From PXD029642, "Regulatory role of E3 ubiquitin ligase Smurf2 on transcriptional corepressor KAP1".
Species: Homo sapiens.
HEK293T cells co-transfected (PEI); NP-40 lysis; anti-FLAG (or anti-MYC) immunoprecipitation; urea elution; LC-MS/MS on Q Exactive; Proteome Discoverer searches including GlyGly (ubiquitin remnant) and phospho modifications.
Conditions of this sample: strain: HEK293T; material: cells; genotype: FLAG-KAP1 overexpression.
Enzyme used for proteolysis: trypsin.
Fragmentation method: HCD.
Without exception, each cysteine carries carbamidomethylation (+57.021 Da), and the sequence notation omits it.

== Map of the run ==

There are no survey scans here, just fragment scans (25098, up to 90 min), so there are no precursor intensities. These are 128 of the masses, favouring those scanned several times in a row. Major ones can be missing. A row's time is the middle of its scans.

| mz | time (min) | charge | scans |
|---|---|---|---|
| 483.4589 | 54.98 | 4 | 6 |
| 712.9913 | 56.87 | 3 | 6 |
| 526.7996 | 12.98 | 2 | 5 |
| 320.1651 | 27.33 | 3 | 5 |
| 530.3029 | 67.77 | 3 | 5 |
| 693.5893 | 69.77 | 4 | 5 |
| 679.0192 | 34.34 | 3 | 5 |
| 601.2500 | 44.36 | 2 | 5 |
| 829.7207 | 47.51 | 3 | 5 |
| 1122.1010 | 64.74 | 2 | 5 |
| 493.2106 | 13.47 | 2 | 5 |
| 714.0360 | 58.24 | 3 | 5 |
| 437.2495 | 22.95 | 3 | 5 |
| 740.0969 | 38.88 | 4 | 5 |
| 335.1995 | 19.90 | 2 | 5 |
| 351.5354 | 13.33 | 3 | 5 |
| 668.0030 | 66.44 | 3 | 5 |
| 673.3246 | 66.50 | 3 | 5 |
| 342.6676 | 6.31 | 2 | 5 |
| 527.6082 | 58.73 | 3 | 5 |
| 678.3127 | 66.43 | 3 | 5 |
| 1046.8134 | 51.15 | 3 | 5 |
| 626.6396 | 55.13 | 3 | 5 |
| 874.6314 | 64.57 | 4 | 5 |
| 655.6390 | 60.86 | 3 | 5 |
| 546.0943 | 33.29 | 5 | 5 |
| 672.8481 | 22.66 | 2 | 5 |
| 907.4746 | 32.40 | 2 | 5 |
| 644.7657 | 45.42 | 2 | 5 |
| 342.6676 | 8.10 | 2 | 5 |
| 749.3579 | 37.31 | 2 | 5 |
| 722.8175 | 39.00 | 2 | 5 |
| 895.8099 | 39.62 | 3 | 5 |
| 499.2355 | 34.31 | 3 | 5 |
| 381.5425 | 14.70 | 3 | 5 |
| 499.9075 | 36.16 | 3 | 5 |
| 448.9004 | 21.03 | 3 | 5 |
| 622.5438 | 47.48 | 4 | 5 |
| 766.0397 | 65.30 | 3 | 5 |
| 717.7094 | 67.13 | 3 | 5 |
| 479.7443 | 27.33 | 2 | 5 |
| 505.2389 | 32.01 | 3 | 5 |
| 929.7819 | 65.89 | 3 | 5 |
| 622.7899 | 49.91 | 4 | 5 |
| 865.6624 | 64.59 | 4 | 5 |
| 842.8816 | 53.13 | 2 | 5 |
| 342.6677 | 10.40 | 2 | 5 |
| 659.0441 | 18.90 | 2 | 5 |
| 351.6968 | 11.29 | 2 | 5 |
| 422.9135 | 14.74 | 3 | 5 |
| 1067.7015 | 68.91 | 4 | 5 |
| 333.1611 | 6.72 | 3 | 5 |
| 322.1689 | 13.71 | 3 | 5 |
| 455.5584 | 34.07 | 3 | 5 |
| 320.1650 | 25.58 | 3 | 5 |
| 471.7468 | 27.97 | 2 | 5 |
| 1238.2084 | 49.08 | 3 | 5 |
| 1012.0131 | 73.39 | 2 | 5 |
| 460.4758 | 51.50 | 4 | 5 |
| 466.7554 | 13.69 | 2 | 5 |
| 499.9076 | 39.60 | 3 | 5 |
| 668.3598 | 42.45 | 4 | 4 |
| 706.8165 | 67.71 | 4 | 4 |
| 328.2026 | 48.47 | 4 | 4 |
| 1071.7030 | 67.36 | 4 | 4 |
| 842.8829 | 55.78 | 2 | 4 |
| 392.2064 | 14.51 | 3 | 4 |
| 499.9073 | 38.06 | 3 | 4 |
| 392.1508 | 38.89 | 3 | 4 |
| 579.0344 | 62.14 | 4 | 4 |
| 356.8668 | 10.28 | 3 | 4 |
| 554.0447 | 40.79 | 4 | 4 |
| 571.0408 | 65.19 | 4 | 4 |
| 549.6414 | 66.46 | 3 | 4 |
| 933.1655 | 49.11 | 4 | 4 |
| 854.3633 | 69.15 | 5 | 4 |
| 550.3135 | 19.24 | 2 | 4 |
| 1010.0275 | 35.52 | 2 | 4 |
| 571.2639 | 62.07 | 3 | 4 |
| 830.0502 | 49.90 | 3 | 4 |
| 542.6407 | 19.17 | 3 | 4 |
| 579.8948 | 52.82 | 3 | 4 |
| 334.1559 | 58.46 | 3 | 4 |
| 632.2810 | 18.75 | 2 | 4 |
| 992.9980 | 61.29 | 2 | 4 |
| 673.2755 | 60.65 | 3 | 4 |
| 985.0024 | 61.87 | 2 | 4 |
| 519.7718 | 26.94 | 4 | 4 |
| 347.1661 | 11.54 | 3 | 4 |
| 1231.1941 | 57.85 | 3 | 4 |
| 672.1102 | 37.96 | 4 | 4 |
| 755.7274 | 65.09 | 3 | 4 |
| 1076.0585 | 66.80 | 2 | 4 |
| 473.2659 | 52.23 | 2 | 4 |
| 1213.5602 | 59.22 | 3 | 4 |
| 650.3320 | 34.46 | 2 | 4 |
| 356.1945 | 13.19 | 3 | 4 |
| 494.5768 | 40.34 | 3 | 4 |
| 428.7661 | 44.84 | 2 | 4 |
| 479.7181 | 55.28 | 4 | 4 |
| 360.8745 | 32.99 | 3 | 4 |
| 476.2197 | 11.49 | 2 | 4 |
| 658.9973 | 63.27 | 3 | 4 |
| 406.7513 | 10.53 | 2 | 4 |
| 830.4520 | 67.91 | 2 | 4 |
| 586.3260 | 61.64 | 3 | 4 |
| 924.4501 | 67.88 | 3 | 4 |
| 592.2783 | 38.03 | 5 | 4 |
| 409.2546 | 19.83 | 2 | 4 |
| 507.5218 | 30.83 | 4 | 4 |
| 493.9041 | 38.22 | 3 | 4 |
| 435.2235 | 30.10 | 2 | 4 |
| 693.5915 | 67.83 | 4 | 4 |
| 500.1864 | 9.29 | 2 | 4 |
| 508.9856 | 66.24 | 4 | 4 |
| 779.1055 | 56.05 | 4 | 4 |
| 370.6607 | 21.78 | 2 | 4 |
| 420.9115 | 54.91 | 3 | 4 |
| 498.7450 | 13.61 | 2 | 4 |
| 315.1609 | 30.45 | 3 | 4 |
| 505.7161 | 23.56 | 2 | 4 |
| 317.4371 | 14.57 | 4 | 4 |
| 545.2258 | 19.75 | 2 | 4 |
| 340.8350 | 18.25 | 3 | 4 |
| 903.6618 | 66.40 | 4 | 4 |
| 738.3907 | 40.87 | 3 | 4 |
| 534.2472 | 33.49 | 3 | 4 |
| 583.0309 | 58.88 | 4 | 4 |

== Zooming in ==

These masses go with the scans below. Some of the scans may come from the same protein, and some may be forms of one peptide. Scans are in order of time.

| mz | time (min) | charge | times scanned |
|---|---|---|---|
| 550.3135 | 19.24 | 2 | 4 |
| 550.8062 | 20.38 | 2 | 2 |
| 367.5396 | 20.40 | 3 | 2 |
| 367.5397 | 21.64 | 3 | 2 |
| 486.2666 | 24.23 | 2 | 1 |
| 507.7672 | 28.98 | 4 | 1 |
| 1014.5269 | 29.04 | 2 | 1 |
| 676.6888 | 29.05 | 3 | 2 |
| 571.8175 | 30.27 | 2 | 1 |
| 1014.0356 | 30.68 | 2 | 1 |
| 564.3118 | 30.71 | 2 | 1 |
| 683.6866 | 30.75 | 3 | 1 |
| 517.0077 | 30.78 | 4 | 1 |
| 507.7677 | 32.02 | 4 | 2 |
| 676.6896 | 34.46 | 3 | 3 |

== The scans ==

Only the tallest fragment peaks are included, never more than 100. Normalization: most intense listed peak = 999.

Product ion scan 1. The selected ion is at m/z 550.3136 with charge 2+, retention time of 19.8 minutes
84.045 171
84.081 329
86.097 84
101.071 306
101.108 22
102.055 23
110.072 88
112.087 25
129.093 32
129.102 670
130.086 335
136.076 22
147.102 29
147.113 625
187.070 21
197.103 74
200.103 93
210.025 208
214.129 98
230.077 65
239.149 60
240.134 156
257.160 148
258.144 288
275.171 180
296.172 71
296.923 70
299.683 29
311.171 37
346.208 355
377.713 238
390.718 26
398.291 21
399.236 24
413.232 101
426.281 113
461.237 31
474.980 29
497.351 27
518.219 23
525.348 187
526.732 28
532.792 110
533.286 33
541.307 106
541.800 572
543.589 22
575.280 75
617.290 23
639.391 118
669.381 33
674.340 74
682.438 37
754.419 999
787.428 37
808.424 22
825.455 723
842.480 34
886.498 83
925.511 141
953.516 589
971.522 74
Fragment assignments:
- 147.113: y_1
- 275.171: y_2
- 346.208: y_3
- 461.237: y_4
- 575.280: y_5
- 674.340: y_6
- 787.428: y_7
- 886.498: y_8
- 214.129: b_2
- 426.281: b_4
- 525.348: b_5
- 639.391: b_6
- 754.419: b_7
- 377.713: b_7²⁺
- 825.455: b_8
- 413.232: b_8²⁺
- 953.516: b_9
- 129.102: y_1-H2O
- 130.086: y_1-NH3
- 257.160: y_2-H2O
- 258.144: y_2-NH3
- 197.103: b_2-NH3
- 296.172: b_3-NH3
- 808.424: b_8-NH3
- 497.351: a_5
- 541.307: prec-H2O²⁺
- 541.800: prec-NH3²⁺
- 187.070: internal-DA
- 200.103: internal-AQ
- 230.077: internal-ND
- 84.045: immonium Q-NH3
- 84.081: immonium K-NH3
- 86.097: immonium L/I
- 101.071: immonium Q
- 101.108: immonium K
- 112.087: immonium R-NH3
Proposed peptide: GRVLVNDAQK (almost certain)

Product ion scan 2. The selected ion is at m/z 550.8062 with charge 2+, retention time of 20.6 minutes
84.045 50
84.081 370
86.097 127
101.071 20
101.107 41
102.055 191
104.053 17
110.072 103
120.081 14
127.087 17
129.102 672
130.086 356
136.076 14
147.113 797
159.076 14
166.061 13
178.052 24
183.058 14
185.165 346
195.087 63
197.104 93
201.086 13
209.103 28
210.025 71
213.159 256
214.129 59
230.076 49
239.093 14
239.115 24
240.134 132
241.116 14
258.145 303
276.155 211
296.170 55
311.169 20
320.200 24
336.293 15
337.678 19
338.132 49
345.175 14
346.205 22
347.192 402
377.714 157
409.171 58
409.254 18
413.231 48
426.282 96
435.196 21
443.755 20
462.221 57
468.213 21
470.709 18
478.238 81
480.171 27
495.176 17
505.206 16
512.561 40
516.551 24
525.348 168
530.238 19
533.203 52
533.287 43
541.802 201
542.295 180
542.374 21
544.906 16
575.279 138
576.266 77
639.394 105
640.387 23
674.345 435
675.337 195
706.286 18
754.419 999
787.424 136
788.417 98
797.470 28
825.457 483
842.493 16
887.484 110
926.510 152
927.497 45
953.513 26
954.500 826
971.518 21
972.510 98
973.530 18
Relative to scan 1, the neutral mass is about 0.99 Da heavier. The peaks in common include scan 1's b_4, b_5, b_6, b_7, b_7²⁺, b_8, b_8²⁺ and y_1. Moved by the same mass: that scan's b_9 to 954.500, y_2 to 276.155, y_3 to 347.192, y_4 to 462.221, y_5 to 576.266.
Fragment assignments:
- 147.113: y_1
- 276.155: y_2
- 347.192: y_3
- 462.221: y_4
- 576.266: y_5
- 675.337: y_6
- 788.417: y_7
- 887.484: y_8
- 214.129: b_2
- 426.282: b_4
- 525.348: b_5
- 639.394: b_6
- 320.200: b_6²⁺
- 754.419: b_7
- 377.714: b_7²⁺
- 825.457: b_8
- 413.231: b_8²⁺
- 954.500: b_9
- 129.102: y_1-H2O
- 130.086: y_1-NH3
- 258.145: y_2-H2O
- 197.104: b_2-NH3
- 296.170: b_3-NH3
- 409.254: b_4-NH3
- 926.510: a_9
- 541.802: prec-H2O²⁺
- 542.295: prec-NH3²⁺
- 185.165: internal-VL-CO
- 201.086: internal-AQ[Deamidated]
- 213.159: internal-VL
- 230.076: internal-ND
- 84.081: immonium K-NH3
- 86.097: immonium L/I
- 101.107: immonium K
Proposed peptide: GRVLVNDAQ[Deamidated]K (almost certain)

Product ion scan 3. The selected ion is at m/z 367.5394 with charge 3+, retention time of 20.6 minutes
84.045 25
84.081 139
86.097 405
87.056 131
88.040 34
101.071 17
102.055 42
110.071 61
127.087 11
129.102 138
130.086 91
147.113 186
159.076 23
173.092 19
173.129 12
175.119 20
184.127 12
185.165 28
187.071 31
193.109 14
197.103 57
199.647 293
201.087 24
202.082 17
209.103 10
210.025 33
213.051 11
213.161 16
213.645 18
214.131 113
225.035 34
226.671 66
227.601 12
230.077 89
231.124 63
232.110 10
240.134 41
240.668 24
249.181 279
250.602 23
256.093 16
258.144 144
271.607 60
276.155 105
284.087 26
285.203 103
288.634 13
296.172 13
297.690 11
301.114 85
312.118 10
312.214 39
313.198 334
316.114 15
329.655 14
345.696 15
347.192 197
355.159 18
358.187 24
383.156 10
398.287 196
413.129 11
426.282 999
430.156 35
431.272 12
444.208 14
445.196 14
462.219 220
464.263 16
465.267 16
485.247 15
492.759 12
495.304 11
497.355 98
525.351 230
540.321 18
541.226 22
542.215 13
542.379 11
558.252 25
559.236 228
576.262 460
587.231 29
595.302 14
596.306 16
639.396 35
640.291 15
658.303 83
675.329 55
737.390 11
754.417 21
The same neutral mass as scan 2, at another charge and at about the same time. Shared peaks include that scan's b_6, b_7, y_1, y_2, y_3, y_4, y_5 and y_6.
Fragment assignments:
- 147.113: y_1
- 276.155: y_2
- 347.192: y_3
- 462.219: y_4
- 576.262: y_5
- 288.634: y_5²⁺
- 675.329: y_6
- 214.131: b_2
- 313.198: b_3
- 426.282: b_4
- 213.645: b_4²⁺
- 525.351: b_5
- 639.396: b_6
- 754.417: b_7
- 129.102: y_1-H2O
- 130.086: y_1-NH3
- 258.144: y_2-H2O
- 444.208: y_4-H2O
- 445.196: y_4-NH3
- 558.252: y_5-H2O
- 559.236: y_5-NH3
- 658.303: y_6-NH3
- 329.655: y_6-NH3²⁺
- 197.103: b_2-NH3
- 296.172: b_3-NH3
- 737.390: b_7-NH3
- 285.203: a_3
- 398.287: a_4
- 497.355: a_5
- 159.076: internal-DA-CO
- 173.092: internal-AQ[Deamidated]-CO
- 185.165: internal-VL-CO
- 187.071: internal-DA
- 201.087: internal-AQ[Deamidated]
- 202.082: internal-ND-CO
- 213.161: internal-VL
- 230.077: internal-ND
- 301.114: internal-NDA
- 316.114: internal-DAQ[Deamidated]
- 430.156: internal-NDAQ[Deamidated]
- 84.081: immonium K-NH3
- 86.097: immonium L/I
- 87.056: immonium N
- 88.040: immonium D
Proposed peptide: GRVLVNDAQ[Deamidated]K (almost certain)

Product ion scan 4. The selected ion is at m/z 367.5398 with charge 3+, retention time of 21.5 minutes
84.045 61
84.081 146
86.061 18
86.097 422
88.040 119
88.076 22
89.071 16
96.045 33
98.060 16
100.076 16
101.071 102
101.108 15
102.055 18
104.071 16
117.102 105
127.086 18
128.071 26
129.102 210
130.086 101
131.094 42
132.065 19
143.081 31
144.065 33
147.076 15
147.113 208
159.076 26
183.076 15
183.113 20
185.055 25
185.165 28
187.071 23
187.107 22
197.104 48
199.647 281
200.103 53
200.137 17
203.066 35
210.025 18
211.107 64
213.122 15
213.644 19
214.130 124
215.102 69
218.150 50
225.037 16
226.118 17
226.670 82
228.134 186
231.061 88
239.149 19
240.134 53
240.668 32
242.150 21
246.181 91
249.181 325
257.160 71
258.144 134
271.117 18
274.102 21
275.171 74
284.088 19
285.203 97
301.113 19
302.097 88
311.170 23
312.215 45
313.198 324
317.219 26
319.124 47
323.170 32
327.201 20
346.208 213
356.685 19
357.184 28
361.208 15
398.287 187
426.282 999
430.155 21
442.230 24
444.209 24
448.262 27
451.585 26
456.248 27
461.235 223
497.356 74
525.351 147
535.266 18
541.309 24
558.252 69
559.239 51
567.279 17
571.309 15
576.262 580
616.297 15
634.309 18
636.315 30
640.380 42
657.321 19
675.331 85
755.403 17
Same neutral mass as scan 2, in a different charge state. A modification may sit on another residue here, which would move the fragments between the two sites. Recurring here: scan 2's b_2, b_4, b_5, y_1, y_5 and y_6.
Fragment assignments:
- 147.113: y_1
- 275.171: y_2
- 346.208: y_3
- 461.235: y_4
- 576.262: y_5
- 675.331: y_6
- 214.130: b_2
- 313.198: b_3
- 426.282: b_4
- 213.644: b_4²⁺
- 525.351: b_5
- 640.380: b_6
- 755.403: b_7
- 129.102: y_1-H2O
- 130.086: y_1-NH3
- 257.160: y_2-H2O
- 258.144: y_2-NH3
- 444.209: y_4-NH3
- 558.252: y_5-H2O
- 559.239: y_5-NH3
- 657.321: y_6-H2O
- 197.104: b_2-NH3
- 285.203: a_3
- 398.287: a_4
- 497.356: a_5
- 159.076: internal-DA-CO
- 187.071: internal-DA
- 187.107: internal-VN[Deamidated]-CO
- 200.103: internal-AQ
- 203.066: internal-N[Deamidated]D-CO
- 215.102: internal-VN[Deamidated]
- 231.061: internal-N[Deamidated]D
- 302.097: internal-N[Deamidated]DA
- 430.155: internal-N[Deamidated]DAQ
- 84.045: immonium Q-NH3
- 84.081: immonium K-NH3
- 86.097: immonium L/I
- 88.040: immonium D
- 101.071: immonium Q
- 101.108: immonium K
Proposed peptide: GRVLVN[Deamidated]DAQK (almost certain)

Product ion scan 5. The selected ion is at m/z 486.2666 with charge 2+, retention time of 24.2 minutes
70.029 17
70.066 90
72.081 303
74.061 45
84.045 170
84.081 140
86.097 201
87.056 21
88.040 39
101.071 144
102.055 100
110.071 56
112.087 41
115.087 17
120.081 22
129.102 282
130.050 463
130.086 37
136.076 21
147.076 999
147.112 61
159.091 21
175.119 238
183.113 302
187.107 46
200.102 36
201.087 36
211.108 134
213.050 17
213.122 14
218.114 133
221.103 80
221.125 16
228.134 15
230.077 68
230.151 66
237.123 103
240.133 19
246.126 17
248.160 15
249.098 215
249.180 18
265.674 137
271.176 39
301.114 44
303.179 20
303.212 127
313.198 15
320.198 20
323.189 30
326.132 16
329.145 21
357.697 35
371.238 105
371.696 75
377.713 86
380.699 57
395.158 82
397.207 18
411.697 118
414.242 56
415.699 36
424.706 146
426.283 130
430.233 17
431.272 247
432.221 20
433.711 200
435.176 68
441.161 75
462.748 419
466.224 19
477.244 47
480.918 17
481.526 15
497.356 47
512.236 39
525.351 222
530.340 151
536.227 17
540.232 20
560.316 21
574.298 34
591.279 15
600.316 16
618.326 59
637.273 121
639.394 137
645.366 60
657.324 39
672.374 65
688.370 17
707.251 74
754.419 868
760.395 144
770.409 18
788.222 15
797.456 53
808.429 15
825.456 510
Against scan 1, this peptide measures about 128.09 Da lighter. Recurring here: scan 1's b_4, b_5, b_6, b_7, b_7²⁺ and b_8. Shifted by that mass: scan 1's y_2 to 147.076 (y_1 here), y_3 to 218.114 (y_2 here).
Fragment assignments:
- 147.076: y_1
- 218.114: y_2
- 313.198: b_3
- 426.283: b_4
- 525.351: b_5
- 639.394: b_6
- 320.198: b_6²⁺
- 754.419: b_7
- 377.713: b_7²⁺
- 825.456: b_8
- 130.050: y_1-NH3
- 200.102: y_2-H2O
- 201.087: y_2-NH3
- 808.429: b_8-NH3
- 497.356: a_5
- 797.456: a_8
- 230.077: internal-ND
- 301.114: internal-NDA
- 329.145: internal-VND
- 72.081: immonium V
- 84.045: immonium Q-NH3
- 86.097: immonium L/I
- 87.056: immonium N
- 88.040: immonium D
- 101.071: immonium Q
- 112.087: immonium R-NH3
Proposed peptide: GRVLVNDAQ (almost certain)

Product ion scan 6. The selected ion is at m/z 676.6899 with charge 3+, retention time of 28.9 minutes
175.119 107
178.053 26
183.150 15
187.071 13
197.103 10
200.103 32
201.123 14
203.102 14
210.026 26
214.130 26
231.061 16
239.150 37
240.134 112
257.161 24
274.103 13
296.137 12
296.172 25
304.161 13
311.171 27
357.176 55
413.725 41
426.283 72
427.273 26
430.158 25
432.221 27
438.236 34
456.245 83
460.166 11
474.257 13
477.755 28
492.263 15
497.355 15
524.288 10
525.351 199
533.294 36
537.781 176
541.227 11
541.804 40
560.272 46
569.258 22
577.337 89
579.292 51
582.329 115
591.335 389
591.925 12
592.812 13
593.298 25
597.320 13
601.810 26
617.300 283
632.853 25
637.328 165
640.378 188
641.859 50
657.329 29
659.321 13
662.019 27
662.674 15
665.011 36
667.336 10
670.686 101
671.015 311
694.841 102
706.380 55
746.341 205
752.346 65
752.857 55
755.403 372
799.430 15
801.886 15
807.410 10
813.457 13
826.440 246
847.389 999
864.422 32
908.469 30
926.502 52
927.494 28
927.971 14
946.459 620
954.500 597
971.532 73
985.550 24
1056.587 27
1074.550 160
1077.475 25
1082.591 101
Compared with scan 2, the neutral mass is about 927.45 Da heavier. The peaks in common include scan 2's b_2, b_4, b_5 and b_9. Moved by the same mass: scan 2's y_1 to 1074.550 (y_9 here).
Fragment assignments:
- 175.119: y_1
- 304.161: y_2
- 432.221: y_3
- 617.300: y_5
- 746.341: y_6
- 847.389: y_7
- 946.459: y_8
- 1074.550: y_9
- 537.781: y_9²⁺
- 601.810: y_10²⁺
- 637.328: y_11²⁺
- 694.841: y_12²⁺
- 801.886: y_14²⁺
- 214.130: b_2
- 426.283: b_4
- 525.351: b_5
- 640.378: b_6
- 755.403: b_7
- 826.440: b_8
- 413.725: b_8²⁺
- 954.500: b_9
- 477.755: b_9²⁺
- 1082.591: b_10
- 541.804: b_10²⁺
- 591.335: b_11²⁺
- 641.859: b_12²⁺
- 706.380: b_13²⁺
- 593.298: y_10-NH3²⁺
- 197.103: b_2-NH3
- 296.172: b_3-NH3
- 533.294: b_10-NH3²⁺
- 582.329: b_11-H2O²⁺
- 632.853: b_12-H2O²⁺
- 497.355: a_5
- 926.502: a_9
- 670.686: prec-H2O³⁺
- 671.015: prec-NH3³⁺
- 187.071: internal-DA
- 200.103: internal-AQ
- 201.123: internal-VT
- 231.061: internal-N[Deamidated]D
- 257.161: internal-QK
- 430.158: internal-N[Deamidated]DAQ
Proposed peptide: GRVLVN[Deamidated]DAQKVTEGQQER (almost certain)

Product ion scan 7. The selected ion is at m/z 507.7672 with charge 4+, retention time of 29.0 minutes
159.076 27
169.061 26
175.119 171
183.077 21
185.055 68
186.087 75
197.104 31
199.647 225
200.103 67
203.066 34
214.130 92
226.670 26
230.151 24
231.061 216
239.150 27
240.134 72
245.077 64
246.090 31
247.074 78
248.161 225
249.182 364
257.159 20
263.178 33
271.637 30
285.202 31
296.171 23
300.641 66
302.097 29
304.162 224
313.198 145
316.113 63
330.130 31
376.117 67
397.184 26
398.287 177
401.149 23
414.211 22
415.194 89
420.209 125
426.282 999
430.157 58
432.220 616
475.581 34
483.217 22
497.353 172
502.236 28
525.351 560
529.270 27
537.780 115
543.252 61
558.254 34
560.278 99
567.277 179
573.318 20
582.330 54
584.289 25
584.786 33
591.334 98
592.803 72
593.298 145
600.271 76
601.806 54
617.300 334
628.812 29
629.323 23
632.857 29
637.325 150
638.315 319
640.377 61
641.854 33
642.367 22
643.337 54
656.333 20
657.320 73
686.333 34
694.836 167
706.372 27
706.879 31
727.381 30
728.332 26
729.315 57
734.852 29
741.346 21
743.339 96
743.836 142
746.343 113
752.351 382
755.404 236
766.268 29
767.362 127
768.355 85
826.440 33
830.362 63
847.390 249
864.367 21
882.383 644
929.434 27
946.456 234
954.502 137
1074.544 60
The same neutral mass as scan 6, at another charge and at about the same time. The peaks in common include that scan's y_6, y_7, y_8, y_9, y_9²⁺, y_10²⁺, y_11²⁺ and y_12²⁺.
Fragment assignments:
- 175.119: y_1
- 304.162: y_2
- 432.220: y_3
- 560.278: y_4
- 617.300: y_5
- 746.343: y_6
- 847.390: y_7
- 946.456: y_8
- 1074.544: y_9
- 537.780: y_9²⁺
- 601.806: y_10²⁺
- 637.325: y_11²⁺
- 694.836: y_12²⁺
- 752.351: y_13²⁺
- 214.130: b_2
- 313.198: b_3
- 426.282: b_4
- 525.351: b_5
- 263.178: b_5²⁺
- 640.377: b_6
- 755.404: b_7
- 826.440: b_8
- 954.502: b_9
- 591.334: b_11²⁺
- 641.854: b_12²⁺
- 706.372: b_13²⁺
- 414.211: y_3-H2O
- 415.194: y_3-NH3
- 543.252: y_4-NH3
- 271.637: y_4-H2O²⁺
- 600.271: y_5-NH3
- 300.641: y_5-NH3²⁺
- 728.332: y_6-H2O
- 729.315: y_6-NH3
- 830.362: y_7-NH3
- 929.434: y_8-NH3
- 529.270: y_9-NH3²⁺
- 592.803: y_10-H2O²⁺
- 593.298: y_10-NH3²⁺
- 628.812: y_11-NH3²⁺
- 686.333: y_12-NH3²⁺
- 743.836: y_13-NH3²⁺
- 197.104: b_2-NH3
- 296.171: b_3-NH3
- 582.330: b_11-H2O²⁺
- 632.857: b_12-H2O²⁺
- 285.202: a_3
- 398.287: a_4
- 497.353: a_5
- 186.087: internal-GQ
- 200.103: internal-AQ
- 203.066: internal-N[Deamidated]D-CO
- 231.061: internal-N[Deamidated]D
- 257.159: internal-QK
- 302.097: internal-N[Deamidated]DA
- 330.130: internal-VN[Deamidated]D
- 430.157: internal-N[Deamidated]DAQ
- 706.879: b_13²⁺ isotope
Proposed peptide: GRVLVN[Deamidated]DAQKVTEGQQER (almost certain)

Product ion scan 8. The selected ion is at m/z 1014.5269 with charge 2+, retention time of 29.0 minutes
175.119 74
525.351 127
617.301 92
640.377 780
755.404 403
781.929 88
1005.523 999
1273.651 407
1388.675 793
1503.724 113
The same neutral mass as scan 7, in a different charge state and at about the same time. Recurring here: scan 7's b_5, b_6, b_7, y_1 and y_5.
Fragment assignments:
- 175.119: y_1
- 617.301: y_5
- 1273.651: y_11
- 1388.675: y_12
- 525.351: b_5
- 640.377: b_6
- 755.404: b_7
- 1005.523: prec-H2O²⁺
Proposed peptide: GRVLVN[Deamidated]DAQKVTEGQQER (highly likely)

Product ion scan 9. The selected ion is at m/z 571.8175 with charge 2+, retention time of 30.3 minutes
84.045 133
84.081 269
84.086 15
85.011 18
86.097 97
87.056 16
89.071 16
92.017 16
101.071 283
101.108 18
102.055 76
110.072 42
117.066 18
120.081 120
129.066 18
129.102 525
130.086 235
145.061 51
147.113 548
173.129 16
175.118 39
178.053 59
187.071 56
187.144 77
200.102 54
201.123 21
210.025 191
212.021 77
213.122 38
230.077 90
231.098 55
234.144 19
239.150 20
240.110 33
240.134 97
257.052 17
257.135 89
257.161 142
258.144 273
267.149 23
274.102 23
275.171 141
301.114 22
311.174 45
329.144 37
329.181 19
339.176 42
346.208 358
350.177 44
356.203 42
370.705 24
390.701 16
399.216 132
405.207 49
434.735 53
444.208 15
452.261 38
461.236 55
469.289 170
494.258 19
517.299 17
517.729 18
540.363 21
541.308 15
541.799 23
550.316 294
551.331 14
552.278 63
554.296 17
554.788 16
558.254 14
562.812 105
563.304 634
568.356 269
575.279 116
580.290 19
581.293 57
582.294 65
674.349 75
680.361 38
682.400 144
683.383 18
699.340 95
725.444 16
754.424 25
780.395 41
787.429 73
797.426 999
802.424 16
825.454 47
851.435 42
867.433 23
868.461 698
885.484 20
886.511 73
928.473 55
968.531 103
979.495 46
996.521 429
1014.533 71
Relative to scan 1, the neutral mass is about 43.01 Da heavier. Shared peaks include scan 1's y_1, y_2, y_3, y_4, y_5, y_6 and y_7. Shifted by that mass: scan 1's b_2 to 257.135, b_4 to 469.289, b_5 to 568.356, b_6 to 682.400, b_7 to 797.426.
Fragment assignments:
- 147.113: y_1
- 275.171: y_2
- 346.208: y_3
- 461.236: y_4
- 575.279: y_5
- 674.349: y_6
- 787.429: y_7
- 257.135: b_2
- 356.203: b_3
- 469.289: b_4
- 568.356: b_5
- 682.400: b_6
- 797.426: b_7
- 399.216: b_7²⁺
- 868.461: b_8
- 434.735: b_8²⁺
- 996.521: b_9
- 129.102: y_1-H2O
- 130.086: y_1-NH3
- 257.161: y_2-H2O
- 258.144: y_2-NH3
- 329.181: y_3-NH3
- 444.208: y_4-NH3
- 558.254: y_5-NH3
- 240.110: b_2-NH3
- 339.176: b_3-NH3
- 452.261: b_4-NH3
- 551.331: b_5-NH3
- 780.395: b_7-NH3
- 390.701: b_7-NH3²⁺
- 851.435: b_8-NH3
- 979.495: b_9-NH3
- 540.363: a_5
- 968.531: a_9
- 562.812: prec-H2O²⁺
- 563.304: prec-NH3²⁺
- 187.071: internal-DA
- 200.102: internal-AQ
- 230.077: internal-ND
- 301.114: internal-NDA
- 329.144: internal-VND
- 84.045: immonium Q-NH3
- 84.081: immonium K-NH3
- 86.097: immonium L/I
- 87.056: immonium N
- 101.071: immonium Q
- 101.108: immonium K
Proposed peptide: [Carbamyl]-GRVLVNDAQK (highly likely)

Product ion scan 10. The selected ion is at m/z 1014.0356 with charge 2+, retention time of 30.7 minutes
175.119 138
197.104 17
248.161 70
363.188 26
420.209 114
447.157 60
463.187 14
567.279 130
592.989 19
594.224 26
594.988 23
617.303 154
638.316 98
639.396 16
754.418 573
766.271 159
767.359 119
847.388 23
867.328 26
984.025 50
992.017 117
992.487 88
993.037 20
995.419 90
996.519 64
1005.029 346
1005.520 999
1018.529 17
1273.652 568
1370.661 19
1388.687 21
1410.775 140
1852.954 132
Compared with scan 8, the neutral mass is about 0.98 Da lighter. The peaks in common include scan 8's y_1, y_5, y_11 and y_12. Moved by the same mass: scan 8's b_6 to 639.396, b_7 to 754.418.
Fragment assignments:
- 175.119: y_1
- 617.303: y_5
- 847.388: y_7
- 1273.652: y_11
- 1388.687: y_12
- 639.396: b_6
- 754.418: b_7
- 1410.775: b_13
- 1852.954: b_17
- 1370.661: y_12-H2O
- 197.104: b_2-NH3
- 1005.029: prec-H2O²⁺
- 1005.520: prec-NH3²⁺
Proposed peptide: GRVLVNDAQKVTEGQQER (highly likely)

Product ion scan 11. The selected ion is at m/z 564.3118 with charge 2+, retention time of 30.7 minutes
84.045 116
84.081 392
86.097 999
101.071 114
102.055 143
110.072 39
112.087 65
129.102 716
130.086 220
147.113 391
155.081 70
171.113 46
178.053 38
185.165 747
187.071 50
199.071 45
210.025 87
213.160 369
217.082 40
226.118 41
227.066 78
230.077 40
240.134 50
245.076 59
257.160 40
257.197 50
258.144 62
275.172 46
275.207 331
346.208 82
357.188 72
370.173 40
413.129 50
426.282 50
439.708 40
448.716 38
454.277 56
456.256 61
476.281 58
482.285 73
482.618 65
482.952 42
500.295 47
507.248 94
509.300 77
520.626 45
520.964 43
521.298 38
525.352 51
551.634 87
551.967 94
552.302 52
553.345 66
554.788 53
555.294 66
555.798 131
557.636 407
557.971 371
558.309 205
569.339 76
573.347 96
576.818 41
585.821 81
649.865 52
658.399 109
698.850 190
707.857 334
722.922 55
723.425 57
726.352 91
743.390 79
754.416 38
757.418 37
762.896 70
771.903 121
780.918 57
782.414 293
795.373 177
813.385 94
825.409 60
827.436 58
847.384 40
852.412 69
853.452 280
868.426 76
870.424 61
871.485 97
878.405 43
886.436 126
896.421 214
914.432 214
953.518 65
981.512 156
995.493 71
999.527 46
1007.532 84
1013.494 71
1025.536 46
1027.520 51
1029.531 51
Fragment assignments: none made
Proposed peptide: no reliable match

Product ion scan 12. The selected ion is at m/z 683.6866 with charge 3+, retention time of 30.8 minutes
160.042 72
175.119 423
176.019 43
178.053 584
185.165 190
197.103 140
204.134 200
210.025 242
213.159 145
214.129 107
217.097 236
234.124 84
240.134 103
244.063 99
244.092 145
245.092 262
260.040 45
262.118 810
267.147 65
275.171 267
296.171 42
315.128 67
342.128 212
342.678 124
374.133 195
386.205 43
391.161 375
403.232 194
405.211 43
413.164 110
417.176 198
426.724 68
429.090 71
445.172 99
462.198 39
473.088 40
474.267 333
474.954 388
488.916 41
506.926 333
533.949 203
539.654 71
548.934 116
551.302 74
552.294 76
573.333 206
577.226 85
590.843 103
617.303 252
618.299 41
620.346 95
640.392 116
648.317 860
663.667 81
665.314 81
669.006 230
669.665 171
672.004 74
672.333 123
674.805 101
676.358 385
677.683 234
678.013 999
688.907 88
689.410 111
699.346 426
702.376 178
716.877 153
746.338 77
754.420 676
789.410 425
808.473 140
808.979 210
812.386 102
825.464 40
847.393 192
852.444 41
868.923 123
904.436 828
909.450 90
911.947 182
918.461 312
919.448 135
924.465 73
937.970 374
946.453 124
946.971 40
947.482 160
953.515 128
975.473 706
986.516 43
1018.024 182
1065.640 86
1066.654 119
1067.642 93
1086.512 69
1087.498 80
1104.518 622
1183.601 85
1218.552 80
Fragment assignments: none made
Proposed peptide: not identified

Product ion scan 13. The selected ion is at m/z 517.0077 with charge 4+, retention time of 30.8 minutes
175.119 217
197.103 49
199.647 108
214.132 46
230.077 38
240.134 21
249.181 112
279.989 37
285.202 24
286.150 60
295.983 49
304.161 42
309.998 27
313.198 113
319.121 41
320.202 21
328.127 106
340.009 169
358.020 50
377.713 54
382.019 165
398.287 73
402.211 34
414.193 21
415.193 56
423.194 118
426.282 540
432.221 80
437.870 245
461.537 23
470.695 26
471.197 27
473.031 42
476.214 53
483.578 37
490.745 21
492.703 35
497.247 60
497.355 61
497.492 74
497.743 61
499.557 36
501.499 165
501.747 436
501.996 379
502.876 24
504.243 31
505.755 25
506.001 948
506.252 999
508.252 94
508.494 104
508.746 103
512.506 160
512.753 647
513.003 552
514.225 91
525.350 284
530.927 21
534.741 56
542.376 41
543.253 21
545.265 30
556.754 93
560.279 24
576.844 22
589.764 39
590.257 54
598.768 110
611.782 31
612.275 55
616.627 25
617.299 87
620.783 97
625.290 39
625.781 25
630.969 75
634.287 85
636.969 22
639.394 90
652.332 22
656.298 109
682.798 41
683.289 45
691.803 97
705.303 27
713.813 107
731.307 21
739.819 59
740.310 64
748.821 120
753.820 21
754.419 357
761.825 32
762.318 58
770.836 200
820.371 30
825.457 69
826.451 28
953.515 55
Relative to scan 10, the neutral mass is about 37.95 Da heavier. Recurring here: that scan's b_6, b_7, y_1 and y_5.
Fragment assignments:
- 175.119: y_1
- 304.161: y_2
- 432.221: y_3
- 560.279: y_4
- 617.299: y_5
- 492.703: y_8²⁺
- 556.754: y_9²⁺
- 620.783: y_10²⁺
- 414.193: y_10³⁺
- 656.298: y_11²⁺
- 437.870: y_11³⁺
- 713.813: y_12²⁺
- 476.214: y_12³⁺
- 770.836: y_13²⁺
- 514.225: y_13³⁺
- 820.371: y_14²⁺
- 214.132: b_2
- 313.198: b_3
- 426.282: b_4
- 525.350: b_5
- 639.394: b_6
- 320.202: b_6²⁺
- 754.419: b_7
- 377.713: b_7²⁺
- 825.457: b_8
- 953.515: b_9
- 483.578: b_13³⁺
- 545.265: b_15³⁺
- 630.969: b_17³⁺
- 286.150: y_2-H2O
- 415.193: y_3-NH3
- 543.253: y_4-NH3
- 611.782: y_10-H2O²⁺
- 612.275: y_10-NH3²⁺
- 705.303: y_12-NH3²⁺
- 761.825: y_13-H2O²⁺
- 762.318: y_13-NH3²⁺
- 197.103: b_2-NH3
- 285.202: a_3
- 398.287: a_4
- 497.355: a_5
- 512.506: prec-H2O⁴⁺
- 512.753: prec-NH3⁴⁺
- 230.077: internal-ND
- 513.003: prec-NH3⁴⁺ isotope
Proposed peptide: GRVLVNDAQKVTEGQQER with a calcium ion in place of two protons (+37.947 Da); the site is not settled (highly likely)

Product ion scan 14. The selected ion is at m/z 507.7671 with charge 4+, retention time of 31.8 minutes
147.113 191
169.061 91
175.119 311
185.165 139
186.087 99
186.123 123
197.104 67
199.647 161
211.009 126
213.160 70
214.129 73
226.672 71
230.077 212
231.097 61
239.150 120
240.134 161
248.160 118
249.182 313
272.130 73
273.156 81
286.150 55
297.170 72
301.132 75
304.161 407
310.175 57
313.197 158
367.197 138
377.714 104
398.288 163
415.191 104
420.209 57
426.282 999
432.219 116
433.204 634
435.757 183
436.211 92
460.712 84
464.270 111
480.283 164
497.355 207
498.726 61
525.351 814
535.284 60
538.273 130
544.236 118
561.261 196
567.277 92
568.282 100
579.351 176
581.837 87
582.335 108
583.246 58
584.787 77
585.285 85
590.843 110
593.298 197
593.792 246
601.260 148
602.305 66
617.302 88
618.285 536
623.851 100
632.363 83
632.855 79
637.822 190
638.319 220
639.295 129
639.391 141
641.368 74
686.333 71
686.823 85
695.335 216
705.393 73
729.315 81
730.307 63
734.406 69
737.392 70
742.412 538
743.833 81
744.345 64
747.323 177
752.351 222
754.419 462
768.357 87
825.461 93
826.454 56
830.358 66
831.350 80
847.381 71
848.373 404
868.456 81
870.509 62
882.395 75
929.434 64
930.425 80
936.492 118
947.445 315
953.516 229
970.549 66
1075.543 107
The same precursor as scan 7, but 3 min later. A modification may sit on another residue here, which would move the fragments between the two sites. Shared peaks include scan 7's b_2, b_3, b_4, b_5, y_1, y_2 and y_13²⁺.
Fragment assignments:
- 175.119: y_1
- 304.161: y_2
- 433.204: y_3
- 561.261: y_4
- 618.285: y_5
- 747.323: y_6
- 848.373: y_7
- 947.445: y_8
- 1075.543: y_9
- 538.273: y_9²⁺
- 602.305: y_10²⁺
- 637.822: y_11²⁺
- 695.335: y_12²⁺
- 752.351: y_13²⁺
- 214.129: b_2
- 313.197: b_3
- 426.282: b_4
- 525.351: b_5
- 639.391: b_6
- 754.419: b_7
- 377.714: b_7²⁺
- 825.461: b_8
- 953.516: b_9
- 590.843: b_11²⁺
- 641.368: b_12²⁺
- 734.406: b_14²⁺
- 286.150: y_2-H2O
- 415.191: y_3-H2O
- 544.236: y_4-NH3
- 272.130: y_4-H2O²⁺
- 601.260: y_5-NH3
- 301.132: y_5-NH3²⁺
- 729.315: y_6-H2O
- 730.307: y_6-NH3
- 830.358: y_7-H2O
- 831.350: y_7-NH3
- 929.434: y_8-H2O
- 930.425: y_8-NH3
- 593.298: y_10-H2O²⁺
- 593.792: y_10-NH3²⁺
- 686.333: y_12-H2O²⁺
- 686.823: y_12-NH3²⁺
- 197.104: b_2-NH3
- 737.392: b_7-NH3
- 936.492: b_9-NH3
- 581.837: b_11-H2O²⁺
- 582.335: b_11-NH3²⁺
- 632.363: b_12-H2O²⁺
- 632.855: b_12-NH3²⁺
- 398.288: a_4
- 497.355: a_5
- 185.165: internal-VL-CO
- 186.087: internal-GQ
- 213.160: internal-VL
- 230.077: internal-ND
- 231.097: internal-TE
- 638.319: y_11²⁺ isotope
Proposed peptide: GRVLVNDAQKVTEGQQ[Deamidated]ER (highly likely) or GRVLVNDAQKVTEGQ[Deamidated]QER (less likely)
Localization is not certain.

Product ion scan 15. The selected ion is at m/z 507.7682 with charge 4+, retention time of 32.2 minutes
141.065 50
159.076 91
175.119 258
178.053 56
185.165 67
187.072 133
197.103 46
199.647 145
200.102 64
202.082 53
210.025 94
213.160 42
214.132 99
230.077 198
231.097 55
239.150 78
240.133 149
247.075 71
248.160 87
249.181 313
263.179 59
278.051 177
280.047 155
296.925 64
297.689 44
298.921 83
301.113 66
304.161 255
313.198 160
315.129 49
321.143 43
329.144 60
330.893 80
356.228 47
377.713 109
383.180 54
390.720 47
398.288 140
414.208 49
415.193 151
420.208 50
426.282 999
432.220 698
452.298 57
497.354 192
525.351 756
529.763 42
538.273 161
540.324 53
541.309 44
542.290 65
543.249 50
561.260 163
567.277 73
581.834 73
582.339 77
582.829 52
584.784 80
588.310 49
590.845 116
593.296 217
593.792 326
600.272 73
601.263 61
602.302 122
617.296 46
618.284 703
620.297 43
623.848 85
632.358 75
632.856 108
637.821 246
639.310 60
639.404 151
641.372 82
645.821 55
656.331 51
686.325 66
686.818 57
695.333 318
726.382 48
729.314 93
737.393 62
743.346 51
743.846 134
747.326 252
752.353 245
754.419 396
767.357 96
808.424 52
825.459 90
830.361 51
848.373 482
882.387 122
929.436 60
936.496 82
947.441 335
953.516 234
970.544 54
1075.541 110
The same precursor as scan 7, but 3 min later. A modification may sit on another residue here, which would move the fragments between the two sites. Recurring here: that scan's b_3, b_4, b_5, b_5²⁺, y_1, y_2, y_3 and y_13²⁺.
Fragment assignments:
- 175.119: y_1
- 304.161: y_2
- 432.220: y_3
- 561.260: y_4
- 618.284: y_5
- 747.326: y_6
- 848.373: y_7
- 947.441: y_8
- 1075.541: y_9
- 538.273: y_9²⁺
- 602.302: y_10²⁺
- 637.821: y_11²⁺
- 695.333: y_12²⁺
- 752.353: y_13²⁺
- 214.132: b_2
- 313.198: b_3
- 426.282: b_4
- 525.351: b_5
- 263.179: b_5²⁺
- 754.419: b_7
- 377.713: b_7²⁺
- 825.459: b_8
- 953.516: b_9
- 541.309: b_10²⁺
- 590.845: b_11²⁺
- 641.372: b_12²⁺
- 414.208: y_3-H2O
- 415.193: y_3-NH3
- 543.249: y_4-H2O
- 600.272: y_5-H2O
- 601.263: y_5-NH3
- 729.314: y_6-H2O
- 830.361: y_7-H2O
- 929.436: y_8-H2O
- 529.763: y_9-NH3²⁺
- 593.296: y_10-H2O²⁺
- 593.792: y_10-NH3²⁺
- 686.325: y_12-H2O²⁺
- 686.818: y_12-NH3²⁺
- 743.346: y_13-H2O²⁺
- 743.846: y_13-NH3²⁺
- 197.103: b_2-NH3
- 737.393: b_7-NH3
- 808.424: b_8-NH3
- 936.496: b_9-NH3
- 581.834: b_11-H2O²⁺
- 632.358: b_12-H2O²⁺
- 632.856: b_12-NH3²⁺
- 398.288: a_4
- 497.354: a_5
- 159.076: internal-DA-CO
- 185.165: internal-VL-CO
- 187.072: internal-DA
- 200.102: internal-AQ
- 202.082: internal-ND-CO
- 213.160: internal-VL
- 230.077: internal-ND
- 231.097: internal-TE
- 301.113: internal-NDA
- 315.129: internal-DAQ
- 329.144: internal-VND
- 356.228: internal-QKV
- 582.339: b_11-H2O²⁺ isotope
Proposed peptide: GRVLVNDAQKVTEGQ[Deamidated]QER (almost certain)

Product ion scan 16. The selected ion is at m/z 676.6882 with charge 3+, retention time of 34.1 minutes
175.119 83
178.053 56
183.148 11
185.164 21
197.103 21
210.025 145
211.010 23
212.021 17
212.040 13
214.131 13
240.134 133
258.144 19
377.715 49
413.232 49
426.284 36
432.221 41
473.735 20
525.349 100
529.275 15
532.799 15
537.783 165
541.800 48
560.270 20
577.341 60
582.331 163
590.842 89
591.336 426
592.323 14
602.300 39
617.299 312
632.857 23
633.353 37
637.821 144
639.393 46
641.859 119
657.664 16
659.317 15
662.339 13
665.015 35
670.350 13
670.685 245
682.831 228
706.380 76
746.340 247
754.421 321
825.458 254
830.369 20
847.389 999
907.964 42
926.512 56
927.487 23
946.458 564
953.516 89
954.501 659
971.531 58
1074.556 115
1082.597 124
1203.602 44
Same neutral mass as scan 15, at another charge, but 2 min later. A modification may sit on another residue here, which would move the fragments between the two sites. Recurring here: scan 15's b_5, b_7, b_7²⁺, b_8, y_1, y_3, y_10²⁺ and y_11²⁺.
Fragment assignments:
- 175.119: y_1
- 432.221: y_3
- 560.270: y_4
- 617.299: y_5
- 746.340: y_6
- 847.389: y_7
- 946.458: y_8
- 473.735: y_8²⁺
- 1074.556: y_9
- 537.783: y_9²⁺
- 1203.602: y_10
- 602.300: y_10²⁺
- 637.821: y_11²⁺
- 907.964: y_16²⁺
- 214.131: b_2
- 426.284: b_4
- 525.349: b_5
- 639.393: b_6
- 754.421: b_7
- 377.715: b_7²⁺
- 825.458: b_8
- 413.232: b_8²⁺
- 954.501: b_9
- 1082.597: b_10
- 541.800: b_10²⁺
- 591.336: b_11²⁺
- 641.859: b_12²⁺
- 706.380: b_13²⁺
- 927.487: b_17²⁺
- 830.369: y_7-NH3
- 529.275: y_9-NH3²⁺
- 197.103: b_2-NH3
- 532.799: b_10-H2O²⁺
- 582.331: b_11-H2O²⁺
- 632.857: b_12-H2O²⁺
- 633.353: b_12-NH3²⁺
- 926.512: a_9
- 670.685: prec-H2O³⁺
- 258.144: internal-Q[Deamidated]K
Proposed peptide: GRVLVNDAQ[Deamidated]KVTEGQQER (almost certain)

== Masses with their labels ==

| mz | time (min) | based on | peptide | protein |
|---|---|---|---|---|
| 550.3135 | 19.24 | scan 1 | GRVLVNDAQK | TRIM28 |
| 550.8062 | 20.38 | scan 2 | GRVLVNDAQ[Deamidated]K | TRIM28 |
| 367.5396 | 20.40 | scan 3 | GRVLVNDAQ[Deamidated]K | TRIM28 |
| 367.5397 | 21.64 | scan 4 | GRVLVN[Deamidated]DAQK | TRIM28 |
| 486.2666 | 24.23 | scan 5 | GRVLVNDAQ | TRIM28 |
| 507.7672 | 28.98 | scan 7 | GRVLVN[Deamidated]DAQKVTEGQQER | TRIM28 |
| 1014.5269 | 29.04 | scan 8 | GRVLVN[Deamidated]DAQKVTEGQQER | TRIM28 |
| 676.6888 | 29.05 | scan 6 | GRVLVN[Deamidated]DAQKVTEGQQER | TRIM28 |
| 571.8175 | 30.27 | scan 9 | [Carbamyl]-GRVLVNDAQK | TRIM28 |
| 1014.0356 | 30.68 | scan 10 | GRVLVNDAQKVTEGQQER | TRIM28 |
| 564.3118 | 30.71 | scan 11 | unknown | - |
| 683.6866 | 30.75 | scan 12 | unknown | - |
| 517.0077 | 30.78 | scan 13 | GRVLVNDAQKVTEGQQER + a calcium ion in place of two protons (+37.947 Da) (site open) | TRIM28 |
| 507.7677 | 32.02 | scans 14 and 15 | GRVLVNDAQKVTEGQ[Deamidated]QER | TRIM28 |
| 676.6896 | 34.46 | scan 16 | GRVLVNDAQ[Deamidated]KVTEGQQER | TRIM28 |

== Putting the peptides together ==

- Scans 1, 2, 3, 4, 5, 6, 7, 8, 9, 10, 13, 14, 15 and 16: 3 peptides of Transcription intermediary factor 1-beta (TRIM28, Q13263). These scans cover residues 310-327 of its 835 residues.